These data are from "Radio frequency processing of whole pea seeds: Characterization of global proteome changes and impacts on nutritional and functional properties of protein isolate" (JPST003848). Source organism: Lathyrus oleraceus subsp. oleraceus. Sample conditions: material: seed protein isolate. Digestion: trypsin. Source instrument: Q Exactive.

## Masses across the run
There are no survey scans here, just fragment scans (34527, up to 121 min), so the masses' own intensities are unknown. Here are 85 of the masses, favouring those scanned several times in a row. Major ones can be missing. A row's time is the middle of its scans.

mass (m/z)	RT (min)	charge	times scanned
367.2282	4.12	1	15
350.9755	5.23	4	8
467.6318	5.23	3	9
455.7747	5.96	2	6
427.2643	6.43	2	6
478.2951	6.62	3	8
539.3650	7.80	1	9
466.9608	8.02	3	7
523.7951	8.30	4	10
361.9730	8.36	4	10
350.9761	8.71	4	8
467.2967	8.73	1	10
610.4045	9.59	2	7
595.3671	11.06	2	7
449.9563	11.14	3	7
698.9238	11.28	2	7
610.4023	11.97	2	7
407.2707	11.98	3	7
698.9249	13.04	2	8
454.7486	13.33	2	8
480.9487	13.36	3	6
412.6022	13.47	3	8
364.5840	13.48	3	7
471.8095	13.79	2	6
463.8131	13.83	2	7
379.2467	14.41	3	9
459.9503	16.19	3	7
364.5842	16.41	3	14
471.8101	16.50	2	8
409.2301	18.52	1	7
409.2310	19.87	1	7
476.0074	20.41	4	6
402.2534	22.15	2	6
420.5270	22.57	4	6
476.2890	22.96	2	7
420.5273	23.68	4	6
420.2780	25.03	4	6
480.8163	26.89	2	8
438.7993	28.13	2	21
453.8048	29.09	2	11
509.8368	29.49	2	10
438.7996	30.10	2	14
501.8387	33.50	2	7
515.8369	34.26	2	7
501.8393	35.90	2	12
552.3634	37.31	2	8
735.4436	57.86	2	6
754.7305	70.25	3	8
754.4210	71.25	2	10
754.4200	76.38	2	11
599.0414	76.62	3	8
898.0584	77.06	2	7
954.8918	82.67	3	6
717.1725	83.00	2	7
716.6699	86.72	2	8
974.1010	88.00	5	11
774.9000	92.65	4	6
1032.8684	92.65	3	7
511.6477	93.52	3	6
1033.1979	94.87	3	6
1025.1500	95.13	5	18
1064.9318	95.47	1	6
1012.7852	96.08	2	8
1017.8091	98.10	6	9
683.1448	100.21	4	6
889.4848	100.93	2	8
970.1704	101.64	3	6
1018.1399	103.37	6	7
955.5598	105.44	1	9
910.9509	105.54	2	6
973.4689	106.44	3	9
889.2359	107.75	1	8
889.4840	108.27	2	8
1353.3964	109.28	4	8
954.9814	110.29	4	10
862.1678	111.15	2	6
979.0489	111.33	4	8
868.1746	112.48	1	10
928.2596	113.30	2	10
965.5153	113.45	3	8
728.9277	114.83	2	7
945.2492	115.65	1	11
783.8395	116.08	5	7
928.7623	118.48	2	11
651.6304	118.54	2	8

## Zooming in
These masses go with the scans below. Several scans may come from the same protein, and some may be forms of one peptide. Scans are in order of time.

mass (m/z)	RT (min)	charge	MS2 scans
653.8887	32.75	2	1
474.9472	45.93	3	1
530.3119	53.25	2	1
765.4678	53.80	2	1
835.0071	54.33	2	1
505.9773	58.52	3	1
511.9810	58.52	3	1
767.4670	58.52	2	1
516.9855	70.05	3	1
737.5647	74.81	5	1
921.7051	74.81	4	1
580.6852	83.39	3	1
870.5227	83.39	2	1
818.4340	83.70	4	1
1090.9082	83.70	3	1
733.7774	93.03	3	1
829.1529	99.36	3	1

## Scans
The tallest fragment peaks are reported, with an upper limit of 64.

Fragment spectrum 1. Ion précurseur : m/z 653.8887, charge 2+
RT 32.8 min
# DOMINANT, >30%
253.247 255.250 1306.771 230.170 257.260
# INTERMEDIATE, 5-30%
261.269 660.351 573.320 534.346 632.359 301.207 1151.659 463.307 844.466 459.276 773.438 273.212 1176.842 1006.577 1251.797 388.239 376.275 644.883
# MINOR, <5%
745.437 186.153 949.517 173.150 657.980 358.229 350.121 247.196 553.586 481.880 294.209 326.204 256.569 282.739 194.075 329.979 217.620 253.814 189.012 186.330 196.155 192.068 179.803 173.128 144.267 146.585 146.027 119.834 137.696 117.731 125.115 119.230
Proposed peptides:
1. (tmt)-ASANSLASK(tmt), 0.99
Protein: Villin-4 (KIW84_014048, A0A9D5GYM0)
Fragment matches:
230.17 whole tag
273.21 a1
301.21 b1
376.28 y1
388.24 b2
459.28 b3
463.31 y2
534.35 y3
573.32 b4
632.36 a5
644.88 prec-H2O++
660.35 b5
745.44 a6
773.44 b6
844.47 b7
1006.58 y8
1306.77 prec

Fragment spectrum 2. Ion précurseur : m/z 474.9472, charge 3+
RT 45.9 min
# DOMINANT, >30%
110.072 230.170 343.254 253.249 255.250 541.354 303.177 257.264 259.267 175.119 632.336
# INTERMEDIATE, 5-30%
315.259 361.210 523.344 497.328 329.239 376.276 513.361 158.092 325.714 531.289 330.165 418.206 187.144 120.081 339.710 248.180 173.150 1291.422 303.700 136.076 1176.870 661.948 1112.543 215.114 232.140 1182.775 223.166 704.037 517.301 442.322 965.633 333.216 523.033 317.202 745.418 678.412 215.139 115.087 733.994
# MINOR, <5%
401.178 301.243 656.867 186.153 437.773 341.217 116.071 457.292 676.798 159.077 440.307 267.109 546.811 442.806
Proposed peptides:
1. (tmt)-LPTHITIDAGR, 0.99
Protein: peptidyl-tRNA hydrolase (KIW84_074054, A0A9D4VR98)
Fragment matches:
110.07 Imm-H
158.09 y1-NH3
175.12 y1
187.14 int(IT-CO)
215.11 y2-NH3
215.14 int(IT)
230.17 whole tag
232.14 y2
303.18 y3
315.26 a1
330.17 int(TID)
339.71 b4++
343.25 b1
401.18 y4-NH3
418.21 y4
437.77 b6-H2O++
440.31 b2
513.36 a3
523.34 b3-H2O
531.29 y5
541.35 b3
632.34 y6
678.41 b4
745.42 y7

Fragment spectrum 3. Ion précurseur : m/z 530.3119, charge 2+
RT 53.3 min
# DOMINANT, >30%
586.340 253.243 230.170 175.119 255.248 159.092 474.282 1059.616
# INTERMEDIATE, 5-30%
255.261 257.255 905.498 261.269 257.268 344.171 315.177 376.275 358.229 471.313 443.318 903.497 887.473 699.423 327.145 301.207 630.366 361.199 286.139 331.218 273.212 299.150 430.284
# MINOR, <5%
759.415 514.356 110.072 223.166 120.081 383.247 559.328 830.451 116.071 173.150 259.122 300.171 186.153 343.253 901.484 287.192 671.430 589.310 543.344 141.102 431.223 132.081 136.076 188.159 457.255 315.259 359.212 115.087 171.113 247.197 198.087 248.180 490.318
Proposed peptides:
1. (tmt)-AGLDIWR, 0.99
Protein: Villin-4 (KIW84_014048, A0A9D5GYM0)
Fragment matches:
159.09 Imm-W
175.12 y1
230.17 whole tag
273.21 a1
286.14 int(GLD)
301.21 b1
344.17 y2-NH3
358.23 b2
361.20 y2
443.32 a3
457.26 y3-NH3
471.31 b3
474.28 y3
586.34 b4
589.31 y4
671.43 a5
699.42 b5
759.42 y6
1059.62 prec

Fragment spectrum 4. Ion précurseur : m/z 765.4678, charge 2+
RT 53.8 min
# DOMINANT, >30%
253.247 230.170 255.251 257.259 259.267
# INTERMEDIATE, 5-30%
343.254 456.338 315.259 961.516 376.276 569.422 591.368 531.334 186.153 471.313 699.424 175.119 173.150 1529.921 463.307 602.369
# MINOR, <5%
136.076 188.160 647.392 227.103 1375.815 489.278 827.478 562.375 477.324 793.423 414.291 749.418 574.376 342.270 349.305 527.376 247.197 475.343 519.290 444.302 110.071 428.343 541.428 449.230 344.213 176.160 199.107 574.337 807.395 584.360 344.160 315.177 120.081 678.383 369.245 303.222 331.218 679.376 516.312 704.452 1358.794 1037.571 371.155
Proposed peptides:
1. (tmt)-ILLPASDQSK(tmt), 0.99
Protein: Villin-4 (KIW84_014048, A0A9D5GYM0)
Fragment matches:
230.17 whole tag
315.26 a1
343.25 b1
371.16 int(PASD)
376.28 y1
428.34 a2
456.34 b2
463.31 y2
541.43 a3
569.42 b3
574.34 y3-NH3
591.37 y3
793.42 y5
961.52 y7
1529.92 prec

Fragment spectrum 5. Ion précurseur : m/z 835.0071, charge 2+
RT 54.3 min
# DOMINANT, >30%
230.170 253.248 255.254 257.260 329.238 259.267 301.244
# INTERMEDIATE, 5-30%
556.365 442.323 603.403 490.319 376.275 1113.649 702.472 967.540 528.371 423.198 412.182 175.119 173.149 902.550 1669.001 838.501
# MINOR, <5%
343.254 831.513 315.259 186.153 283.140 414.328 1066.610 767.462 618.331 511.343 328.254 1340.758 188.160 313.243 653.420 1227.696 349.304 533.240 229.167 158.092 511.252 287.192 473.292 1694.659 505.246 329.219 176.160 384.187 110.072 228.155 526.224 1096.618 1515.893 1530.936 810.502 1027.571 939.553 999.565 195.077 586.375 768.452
Proposed peptides:
1. (tmt)-VLNPNAEVLNK(tmt), 0.99
Protein: T-complex protein 1 subunit zeta 2 (KIW84_036264, A0A9D4Y537)
Fragment matches:
230.17 whole tag
283.14 int(PNA)
301.24 a1
329.24 b1
376.28 y1
412.18 int(PNAE)
414.33 a2
442.32 b2
473.29 y2-NH3
490.32 y2
511.25 int(PNAEV)
528.37 a3
556.37 b3
586.38 y3-NH3
603.40 y3
653.42 b4
702.47 y4
767.46 b5
810.50 a6
831.51 y5
838.50 b6
902.55 y6
939.55 a7
967.54 b7
999.57 y7-NH3
1066.61 b8
1096.62 y8-NH3
1113.65 y8
1227.70 y9
1669.00 prec

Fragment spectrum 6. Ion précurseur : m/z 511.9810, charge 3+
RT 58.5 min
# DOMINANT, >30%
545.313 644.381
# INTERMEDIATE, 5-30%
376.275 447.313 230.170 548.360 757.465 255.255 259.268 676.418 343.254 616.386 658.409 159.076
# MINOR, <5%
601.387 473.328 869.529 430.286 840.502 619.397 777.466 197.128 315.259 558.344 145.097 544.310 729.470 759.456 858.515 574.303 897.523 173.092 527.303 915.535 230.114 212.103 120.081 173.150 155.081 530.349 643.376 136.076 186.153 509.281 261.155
Proposed peptides:
1. (tmt)-LSDVLTGATAK(tmt), 0.99
Protein: SMP domain-containing protein (KIW84_065611, A0A9D4WHP1)
Fragment matches:
145.10 int(AT-CO)
155.08 int(AT-H2O)
159.08 int(TG)
173.09 int(AT)
212.10 int(TGA-H2O)
230.11 int(TGA)
230.17 whole tag
315.26 a1
343.25 b1
376.28 y1
430.29 b2
447.31 y2
527.30 b3-H2O
530.35 y3-H2O
544.31 y9-NH3++
545.31 b3
548.36 y3
601.39 y4-H2O
616.39 a4
619.40 y4
644.38 b4
658.41 y5-H2O
676.42 y5
729.47 a5
757.47 b5
759.46 y6-H2O
777.47 y6
840.50 b6-H2O
858.52 b6
897.52 b7-H2O
915.54 b7

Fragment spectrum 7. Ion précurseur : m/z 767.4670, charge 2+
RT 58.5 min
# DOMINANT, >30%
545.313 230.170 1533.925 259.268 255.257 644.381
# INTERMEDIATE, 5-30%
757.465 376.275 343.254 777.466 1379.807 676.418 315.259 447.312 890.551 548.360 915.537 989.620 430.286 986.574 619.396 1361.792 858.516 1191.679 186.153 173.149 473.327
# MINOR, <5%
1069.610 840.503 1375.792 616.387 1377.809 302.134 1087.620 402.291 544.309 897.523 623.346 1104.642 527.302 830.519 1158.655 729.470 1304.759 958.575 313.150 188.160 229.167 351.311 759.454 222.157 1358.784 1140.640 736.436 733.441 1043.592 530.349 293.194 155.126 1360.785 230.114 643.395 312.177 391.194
Same neutral mass as scan 6, at another charge and at about the same time. Shared peaks include that scan's b6, b7, y1, y2, y3, y4, y5 and y6.
Proposed peptides:
1. (tmt)-LSDVLTGATAK(tmt), 0.99
Protein: SMP domain-containing protein (KIW84_065611, A0A9D4WHP1)
Fragment matches:
230.11 int(TGA)
230.17 whole tag
302.13 int(SDV)
315.26 a1
343.25 b1
376.28 y1
402.29 a2
430.29 b2
447.31 y2
527.30 b3-H2O
530.35 y3-H2O
544.31 y9-NH3++
545.31 b3
548.36 y3
616.39 a4
619.40 y4
644.38 b4
676.42 y5
729.47 a5
757.47 b5
759.45 y6-H2O
777.47 y6
830.52 a6
840.50 b6-H2O
858.52 b6
890.55 y7
897.52 b7-H2O
915.54 b7
958.58 a8
986.57 b8
989.62 y8
1069.61 b9-H2O
1087.62 b9
1104.64 y9
1140.64 b10-H2O
1158.66 b10
1191.68 y10
1533.93 prec

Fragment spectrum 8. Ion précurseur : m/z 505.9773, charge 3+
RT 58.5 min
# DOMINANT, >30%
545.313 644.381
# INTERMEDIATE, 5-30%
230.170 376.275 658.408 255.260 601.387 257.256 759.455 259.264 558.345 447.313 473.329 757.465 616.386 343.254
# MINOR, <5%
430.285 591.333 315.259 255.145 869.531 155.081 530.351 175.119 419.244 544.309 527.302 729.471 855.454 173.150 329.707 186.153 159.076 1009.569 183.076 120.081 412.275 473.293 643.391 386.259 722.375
Relative to scan 7, the neutral mass is about 18.01 Da lighter. The peaks in common include that scan's b1, b2, b3, b4, b5, y1 and y2. Shifted by that mass: scan 7's y3 to 530.35, y4 to 601.39, y5 to 658.41, y6 to 759.46.
Proposed peptides:
1. (tmt)-LSDVLTGAT(-h2o)AK(tmt), 0.90
Protein: SMP domain-containing protein (KIW84_065611, A0A9D4WHP1)
Fragment matches:
155.08 int(AT(-h2o))
159.08 int(TG)
230.17 whole tag
315.26 a1
329.71 y5++
343.25 b1
376.28 y1
412.28 b2-H2O
430.29 b2
447.31 y2
527.30 b3-H2O
530.35 y3
545.31 b3
601.39 y4
616.39 a4
644.38 b4
658.41 y5
729.47 a5
757.47 b5
759.46 y6

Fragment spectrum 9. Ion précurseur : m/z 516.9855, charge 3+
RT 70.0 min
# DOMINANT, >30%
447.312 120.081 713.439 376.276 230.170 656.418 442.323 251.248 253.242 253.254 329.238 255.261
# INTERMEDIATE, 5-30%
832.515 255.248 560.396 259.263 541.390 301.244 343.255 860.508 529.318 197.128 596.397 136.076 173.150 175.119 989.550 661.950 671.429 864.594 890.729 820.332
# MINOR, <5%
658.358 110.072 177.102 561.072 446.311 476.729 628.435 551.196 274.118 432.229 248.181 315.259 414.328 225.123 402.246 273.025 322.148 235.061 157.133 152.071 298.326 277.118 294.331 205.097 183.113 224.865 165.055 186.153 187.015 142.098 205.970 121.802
Proposed peptides:
1. (tmt)-VLVDGFEIAK(tmt), 0.99
Protein: T-complex protein 1 subunit zeta 2 (KIW84_036264, A0A9D4Y537)
Fragment matches:
120.08 Imm-F
177.10 int(GF-CO)
205.10 int(GF)
230.17 whole tag
277.12 int(FE)
301.24 a1
329.24 b1
376.28 y1
414.33 a2
442.32 b2
447.31 y2
541.39 b3
560.40 y3
656.42 b4
671.43 y4-H2O
713.44 b5
832.52 a6
860.51 b6
989.55 b7

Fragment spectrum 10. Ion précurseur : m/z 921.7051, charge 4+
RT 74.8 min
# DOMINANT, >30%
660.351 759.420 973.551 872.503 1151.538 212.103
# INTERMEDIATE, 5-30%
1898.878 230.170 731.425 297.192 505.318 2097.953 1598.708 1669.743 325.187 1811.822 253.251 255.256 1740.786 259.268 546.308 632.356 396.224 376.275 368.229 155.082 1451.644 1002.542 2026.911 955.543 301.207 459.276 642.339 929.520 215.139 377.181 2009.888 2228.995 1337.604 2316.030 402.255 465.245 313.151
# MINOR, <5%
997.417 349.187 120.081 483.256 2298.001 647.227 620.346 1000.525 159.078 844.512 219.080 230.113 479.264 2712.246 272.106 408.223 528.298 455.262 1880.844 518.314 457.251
Proposed peptides:
1. [+229.1629]-ATGSNVITPGGLASMAQSAAAFNADC[+45.9877]PREDEK[+229.1629], 0.90
Protein: SMP domain-containing protein (KIW84_065611, A0A9D4WHP1)
Fragment matches:
120.08 Imm-F
155.08 int(PG)
159.08 int(TG)
212.10 int(PGG)
215.14 int(IT)
219.08 int(SM)
230.11 int(SAA)
230.17 whole tag
301.21 b1
313.15 int(TPGG)
325.19 int(PGGL)
376.28 y1
396.22 int(PGGLA)
402.26 b2
459.28 b3
483.26 int(PGGLAS)
505.32 y2
518.31 a4
528.30 b4-H2O
546.31 b4
620.35 y3
632.36 a5
642.34 b5-H2O
660.35 b5
731.43 a6
759.42 b6
844.51 a7
872.50 b7
955.54 b8-H2O
973.55 b8
1002.54 y6
1151.54 y7
1337.60 y9
1451.64 y10
1598.71 y11
1669.74 y12
1740.79 y13
1811.82 y14
1880.84 y15-H2O
2009.89 y16-NH3
2026.91 y16
2097.95 y17
2229.00 y18
2298.00 y19-H2O
2316.03 y19

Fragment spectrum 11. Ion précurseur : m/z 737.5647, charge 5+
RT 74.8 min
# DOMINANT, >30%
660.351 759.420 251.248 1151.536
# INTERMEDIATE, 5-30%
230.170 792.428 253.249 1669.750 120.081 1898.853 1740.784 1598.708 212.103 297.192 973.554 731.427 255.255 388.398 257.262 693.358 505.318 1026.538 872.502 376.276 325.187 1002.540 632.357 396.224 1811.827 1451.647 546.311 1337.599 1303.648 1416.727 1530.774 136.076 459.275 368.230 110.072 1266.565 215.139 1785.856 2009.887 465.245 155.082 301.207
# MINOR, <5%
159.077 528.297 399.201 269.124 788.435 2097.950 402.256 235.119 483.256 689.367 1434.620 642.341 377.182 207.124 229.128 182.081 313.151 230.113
Same neutral mass as scan 10, at another charge and at about the same time. Recurring here: that scan's y7, y9, y10, y11, y12, y13, y14 and y17.
Proposed peptides:
1. [+229.1629]-ATGSNVITPGGLASMAQSAAAFNADC[+45.9877]PREDEK[+229.1629], 0.90
Protein: SMP domain-containing protein (KIW84_065611, A0A9D4WHP1)
Fragment matches:
120.08 Imm-F
155.08 int(PG)
159.08 int(TG)
212.10 int(PGG)
215.14 int(IT)
230.11 int(SAA)
230.17 whole tag
301.21 b1
313.15 int(TPGG)
325.19 int(PGGL)
376.28 y1
396.22 int(PGGLA)
402.26 b2
459.28 b3
483.26 int(PGGLAS)
505.32 y2
528.30 b4-H2O
546.31 b4
632.36 a5
642.34 b5-H2O
660.35 b5
731.43 a6
759.42 b6
872.50 b7
973.55 b8
1002.54 y6
1151.54 y7
1266.57 y8
1337.60 y9
1434.62 y10-NH3
1451.65 y10
1598.71 y11
1669.75 y12
1740.78 y13
1811.83 y14
1898.85 y15
2009.89 y16-NH3
2097.95 y17

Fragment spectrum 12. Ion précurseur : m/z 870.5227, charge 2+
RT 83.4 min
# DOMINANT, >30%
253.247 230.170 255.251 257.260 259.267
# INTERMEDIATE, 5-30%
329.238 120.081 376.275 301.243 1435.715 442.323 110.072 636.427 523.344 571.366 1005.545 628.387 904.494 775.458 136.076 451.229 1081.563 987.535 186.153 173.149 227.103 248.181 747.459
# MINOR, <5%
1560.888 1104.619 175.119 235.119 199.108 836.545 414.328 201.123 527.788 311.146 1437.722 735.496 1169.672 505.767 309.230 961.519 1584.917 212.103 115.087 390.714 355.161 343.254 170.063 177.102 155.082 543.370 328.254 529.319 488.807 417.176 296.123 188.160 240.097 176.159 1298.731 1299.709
Proposed peptides:
1. (tmt)-VIEGFETVLFK(tmt), 0.99
Protein: Villin-4 (KIW84_014048, A0A9D5GYM0)
Fragment matches:
120.08 Imm-F
230.17 whole tag
301.24 a1
329.24 b1
376.28 y1
414.33 a2
442.32 b2
523.34 y2
543.37 a3
571.37 b3
628.39 b4
636.43 y3
735.50 y4
747.46 a5
775.46 b5
836.55 y5
904.49 b6
987.54 b7-H2O
1005.55 b7
1104.62 b8
1169.67 y8

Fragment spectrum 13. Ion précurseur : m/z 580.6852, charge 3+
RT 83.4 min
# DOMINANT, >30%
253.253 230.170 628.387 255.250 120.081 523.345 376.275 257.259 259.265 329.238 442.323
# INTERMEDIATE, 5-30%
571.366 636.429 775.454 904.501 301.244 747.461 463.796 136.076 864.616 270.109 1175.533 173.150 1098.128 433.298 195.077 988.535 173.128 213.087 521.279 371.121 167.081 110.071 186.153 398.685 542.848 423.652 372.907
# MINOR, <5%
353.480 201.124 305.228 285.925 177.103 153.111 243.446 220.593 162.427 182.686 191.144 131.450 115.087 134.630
Same neutral mass as scan 12, at another charge and at about the same time. Shared peaks include scan 12's b2, b3, b4, b5, b6, y1, y2 and y3.
Proposed peptides:
1. (tmt)-VIEGFETVLFK(tmt), 0.99
Protein: Villin-4 (KIW84_014048, A0A9D5GYM0)
Fragment matches:
120.08 Imm-F
173.13 int(TV-CO)
201.12 int(TV)
230.17 whole tag
301.24 a1
329.24 b1
376.28 y1
442.32 b2
523.35 y2
571.37 b3
628.39 b4
636.43 y3
747.46 a5
775.45 b5
904.50 b6

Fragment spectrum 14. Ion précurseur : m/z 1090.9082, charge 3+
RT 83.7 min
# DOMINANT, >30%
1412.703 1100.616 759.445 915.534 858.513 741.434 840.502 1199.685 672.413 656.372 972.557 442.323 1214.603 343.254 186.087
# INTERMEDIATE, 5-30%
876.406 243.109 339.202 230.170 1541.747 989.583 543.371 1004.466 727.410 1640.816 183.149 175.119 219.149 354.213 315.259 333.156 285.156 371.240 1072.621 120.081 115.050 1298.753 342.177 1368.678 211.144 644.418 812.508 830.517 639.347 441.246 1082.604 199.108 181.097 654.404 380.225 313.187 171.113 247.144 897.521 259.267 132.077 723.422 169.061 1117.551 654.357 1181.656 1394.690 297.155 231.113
Proposed peptides:
1. [+229.1629]-IVTESVGGQVVGQFVEPTPLQC[+45.9877]APTSPVR, 0.90
Protein: SMP domain-containing protein (KIW84_065611, A0A9D4WHP1)
Fragment matches:
115.05 int(GG)
120.08 Imm-F
171.11 int(PT-CO)
175.12 y1
181.10 int(PT-H2O)
183.15 int(PL-CO)
186.09 int(GQ)
199.11 int(PT)
211.14 int(PL)
219.15 int(FV-CO)
230.17 whole tag
243.11 int(GGQ)
247.14 int(FV)
285.16 int(GQV)
315.26 a1
333.16 int(GQF)
339.20 int(PLQ)
342.18 int(VGGQ)
343.25 b1
354.21 y3-NH3
371.24 y3
441.25 y4-NH3
442.32 b2
543.37 b3
639.35 y6-NH3
644.42 a4
654.40 b4-H2O
656.37 y6
672.41 b4
727.41 y7
741.43 b5-H2O
759.45 b5
830.52 a6
840.50 b6-H2O
858.51 b6
876.41 y8
897.52 b7-H2O
915.53 b7
972.56 b8
1004.47 y9
1072.62 a9
1082.60 b9-H2O
1100.62 b9
1117.55 y10
1199.69 b10
1214.60 y11
1298.75 b11
1394.69 y13-H2O
1412.70 y13
1541.75 y14
1640.82 y15

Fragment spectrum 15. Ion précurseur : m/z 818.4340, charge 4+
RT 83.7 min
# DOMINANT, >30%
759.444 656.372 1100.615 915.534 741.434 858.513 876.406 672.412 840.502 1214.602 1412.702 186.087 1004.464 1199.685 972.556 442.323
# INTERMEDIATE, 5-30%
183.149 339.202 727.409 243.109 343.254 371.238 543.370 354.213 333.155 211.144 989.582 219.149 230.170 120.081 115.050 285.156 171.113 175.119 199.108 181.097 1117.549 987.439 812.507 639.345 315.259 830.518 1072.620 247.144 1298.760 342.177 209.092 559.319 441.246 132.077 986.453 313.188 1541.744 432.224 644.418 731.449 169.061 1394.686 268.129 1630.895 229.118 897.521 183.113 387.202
Same neutral mass as scan 14, at another charge and at about the same time. Recurring here: that scan's y6, y7, y8, y9, y10, y11, y13 and y14.
Proposed peptides:
1. [+229.1629]-IVTESVGGQVVGQFVEPTPLQC[+45.9877]APTSPVR, 0.90
Protein: SMP domain-containing protein (KIW84_065611, A0A9D4WHP1)
Fragment matches:
115.05 int(GG)
120.08 Imm-F
171.11 int(PT-CO)
175.12 y1
181.10 int(PT-H2O)
183.15 int(PL-CO)
186.09 int(GQ)
199.11 int(PT)
211.14 int(PL)
219.15 int(FV-CO)
229.12 int(VE)
230.17 whole tag
243.11 int(GGQ)
247.14 int(FV)
285.16 int(GQV)
315.26 a1
333.16 int(GQF)
339.20 int(PLQ)
342.18 int(VGGQ)
343.25 b1
354.21 y3-NH3
371.24 y3
432.22 int(VGQF)
441.25 y4-NH3
442.32 b2
543.37 b3
559.32 y5
639.35 y6-NH3
644.42 a4
656.37 y6
672.41 b4
727.41 y7
731.45 a5
741.43 b5-H2O
759.44 b5
830.52 a6
840.50 b6-H2O
858.51 b6
876.41 y8
897.52 b7-H2O
915.53 b7
972.56 b8
986.45 y9-H2O
987.44 y9-NH3
1004.46 y9
1072.62 a9
1100.62 b9
1117.55 y10
1199.69 b10
1214.60 y11
1298.76 b11
1394.69 y13-H2O
1412.70 y13
1541.74 y14
1630.90 b14

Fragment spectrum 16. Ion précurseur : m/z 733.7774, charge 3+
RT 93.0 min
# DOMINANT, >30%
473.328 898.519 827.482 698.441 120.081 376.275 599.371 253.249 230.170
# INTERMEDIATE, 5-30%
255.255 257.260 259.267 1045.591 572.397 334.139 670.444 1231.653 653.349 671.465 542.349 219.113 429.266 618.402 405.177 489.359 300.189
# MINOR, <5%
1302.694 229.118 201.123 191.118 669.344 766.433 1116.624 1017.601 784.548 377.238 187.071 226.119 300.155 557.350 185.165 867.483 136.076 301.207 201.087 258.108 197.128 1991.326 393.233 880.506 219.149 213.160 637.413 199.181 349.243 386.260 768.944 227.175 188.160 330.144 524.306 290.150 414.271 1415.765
Proposed peptides:
1. (tmt)-AQLGVEAFADALLVVPK(tmt), 0.99
Protein: T-complex protein 1 subunit zeta 2 (KIW84_036264, A0A9D4Y537)
Fragment matches:
120.08 Imm-F
185.17 int(LV-CO)
187.07 int(AD)
191.12 int(AF-CO)
197.13 int(VP)
199.18 int(LL-CO)
201.09 int(EA)
201.12 int(VE-CO)
213.16 int(LV)
219.11 int(AF)
227.18 int(LL)
229.12 int(VE)
230.17 whole tag
258.11 int(ADA)
290.15 int(AFA)
300.16 int(VEA)
301.21 b1
334.14 int(FAD)
376.28 y1
405.18 int(AFAD)
429.27 b2
473.33 y2
542.35 b3
572.40 y3
599.37 b4
670.44 a5
671.47 y4
698.44 b5
784.55 y5
827.48 b6
880.51 b7-H2O
898.52 b7
1045.59 b8
1116.62 b9
1231.65 b10
1302.69 b11
1415.77 b12

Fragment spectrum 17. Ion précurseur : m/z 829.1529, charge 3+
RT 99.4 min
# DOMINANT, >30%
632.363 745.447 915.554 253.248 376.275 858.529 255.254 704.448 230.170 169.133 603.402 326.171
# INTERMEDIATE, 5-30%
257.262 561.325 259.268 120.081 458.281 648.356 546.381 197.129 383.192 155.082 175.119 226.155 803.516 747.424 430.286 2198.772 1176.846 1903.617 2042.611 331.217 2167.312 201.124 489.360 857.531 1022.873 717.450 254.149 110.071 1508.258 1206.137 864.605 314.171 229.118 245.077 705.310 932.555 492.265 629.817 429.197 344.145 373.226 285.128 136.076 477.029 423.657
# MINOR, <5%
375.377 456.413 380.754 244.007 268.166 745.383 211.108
Proposed peptides:
1. (tmt)-TVMAILGPVEVVDEVTGGLK(tmt), 0.99
Protein: peptidyl-tRNA hydrolase (KIW84_074054, A0A9D4VR98)
Fragment matches:
155.08 int(GP)
169.13 int(PV-CO)
197.13 int(PV)
201.12 int(VT)
211.11 int(VE-H2O)
229.12 int(VE)
230.17 whole tag
245.08 int(DE)
254.15 int(GPV)
268.17 int(LGP)
314.17 int(VVD)
326.17 int(PVE)
331.22 b1
344.15 int(VDE)
376.28 y1
383.19 int(GPVE)
430.29 b2
489.36 y2
546.38 y3
561.33 b3
603.40 y4
632.36 b4
704.45 y5
717.45 a5
745.45 b5
803.52 y6
858.53 b6
915.55 b7
932.56 y7

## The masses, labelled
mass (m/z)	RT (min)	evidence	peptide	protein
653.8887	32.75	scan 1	(tmt)-ASANSLASK(tmt)	Villin-4 (A0A9D5GYM0)
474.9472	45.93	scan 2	(tmt)-LPTHITIDAGR	peptidyl-tRNA hydrolase (A0A9D4VR98)
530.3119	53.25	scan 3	(tmt)-AGLDIWR	Villin-4 (A0A9D5GYM0)
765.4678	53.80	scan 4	(tmt)-ILLPASDQSK(tmt)	Villin-4 (A0A9D5GYM0)
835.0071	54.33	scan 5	(tmt)-VLNPNAEVLNK(tmt)	T-complex protein 1 subunit zeta 2 (A0A9D4Y537)
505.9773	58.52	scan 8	(tmt)-LSDVLTGAT(-h2o)AK(tmt)	SMP domain-containing protein (A0A9D4WHP1)
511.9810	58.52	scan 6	(tmt)-LSDVLTGATAK(tmt)	SMP domain-containing protein (A0A9D4WHP1)
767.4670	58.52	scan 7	(tmt)-LSDVLTGATAK(tmt)	SMP domain-containing protein (A0A9D4WHP1)
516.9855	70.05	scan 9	(tmt)-VLVDGFEIAK(tmt)	T-complex protein 1 subunit zeta 2 (A0A9D4Y537)
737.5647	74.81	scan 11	[+229.1629]-ATGSNVITPGGLASMAQSAAAFNADC[+45.9877]PREDEK[+229.1629]	SMP domain-containing protein (A0A9D4WHP1)
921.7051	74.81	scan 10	[+229.1629]-ATGSNVITPGGLASMAQSAAAFNADC[+45.9877]PREDEK[+229.1629]	SMP domain-containing protein (A0A9D4WHP1)
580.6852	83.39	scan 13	(tmt)-VIEGFETVLFK(tmt)	Villin-4 (A0A9D5GYM0)
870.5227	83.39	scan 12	(tmt)-VIEGFETVLFK(tmt)	Villin-4 (A0A9D5GYM0)
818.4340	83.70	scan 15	[+229.1629]-IVTESVGGQVVGQFVEPTPLQC[+45.9877]APTSPVR	SMP domain-containing protein (A0A9D4WHP1)
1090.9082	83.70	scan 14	[+229.1629]-IVTESVGGQVVGQFVEPTPLQC[+45.9877]APTSPVR	SMP domain-containing protein (A0A9D4WHP1)
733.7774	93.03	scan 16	(tmt)-AQLGVEAFADALLVVPK(tmt)	T-complex protein 1 subunit zeta 2 (A0A9D4Y537)
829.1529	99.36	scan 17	(tmt)-TVMAILGPVEVVDEVTGGLK(tmt)	peptidyl-tRNA hydrolase (A0A9D4VR98)

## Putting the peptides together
- Scans 1, 3, 4, 12 and 13: 4 peptides of Villin-4 (KIW84_014048, A0A9D5GYM0). These scans cover residues 19-25, 328-338, 405-414 and 451-459 of its 961 residues.
- Scans 2 and 17: 2 peptides of peptidyl-tRNA hydrolase (KIW84_074054, A0A9D4VR98). These scans cover residues 152-162 and 171-190 of its 192 residues.
- Scans 5, 9 and 16: 3 peptides of T-complex protein 1 subunit zeta 2 (KIW84_036264, A0A9D4Y537). These scans cover residues 5-15, 117-126 and 437-453 of its 535 residues.
- Scans 6, 7, 8, 10, 11, 14 and 15: 3 peptides of SMP domain-containing protein (KIW84_065611, A0A9D4WHP1). These scans cover residues 99-127, 164-195 and 198-208 of its 259 residues.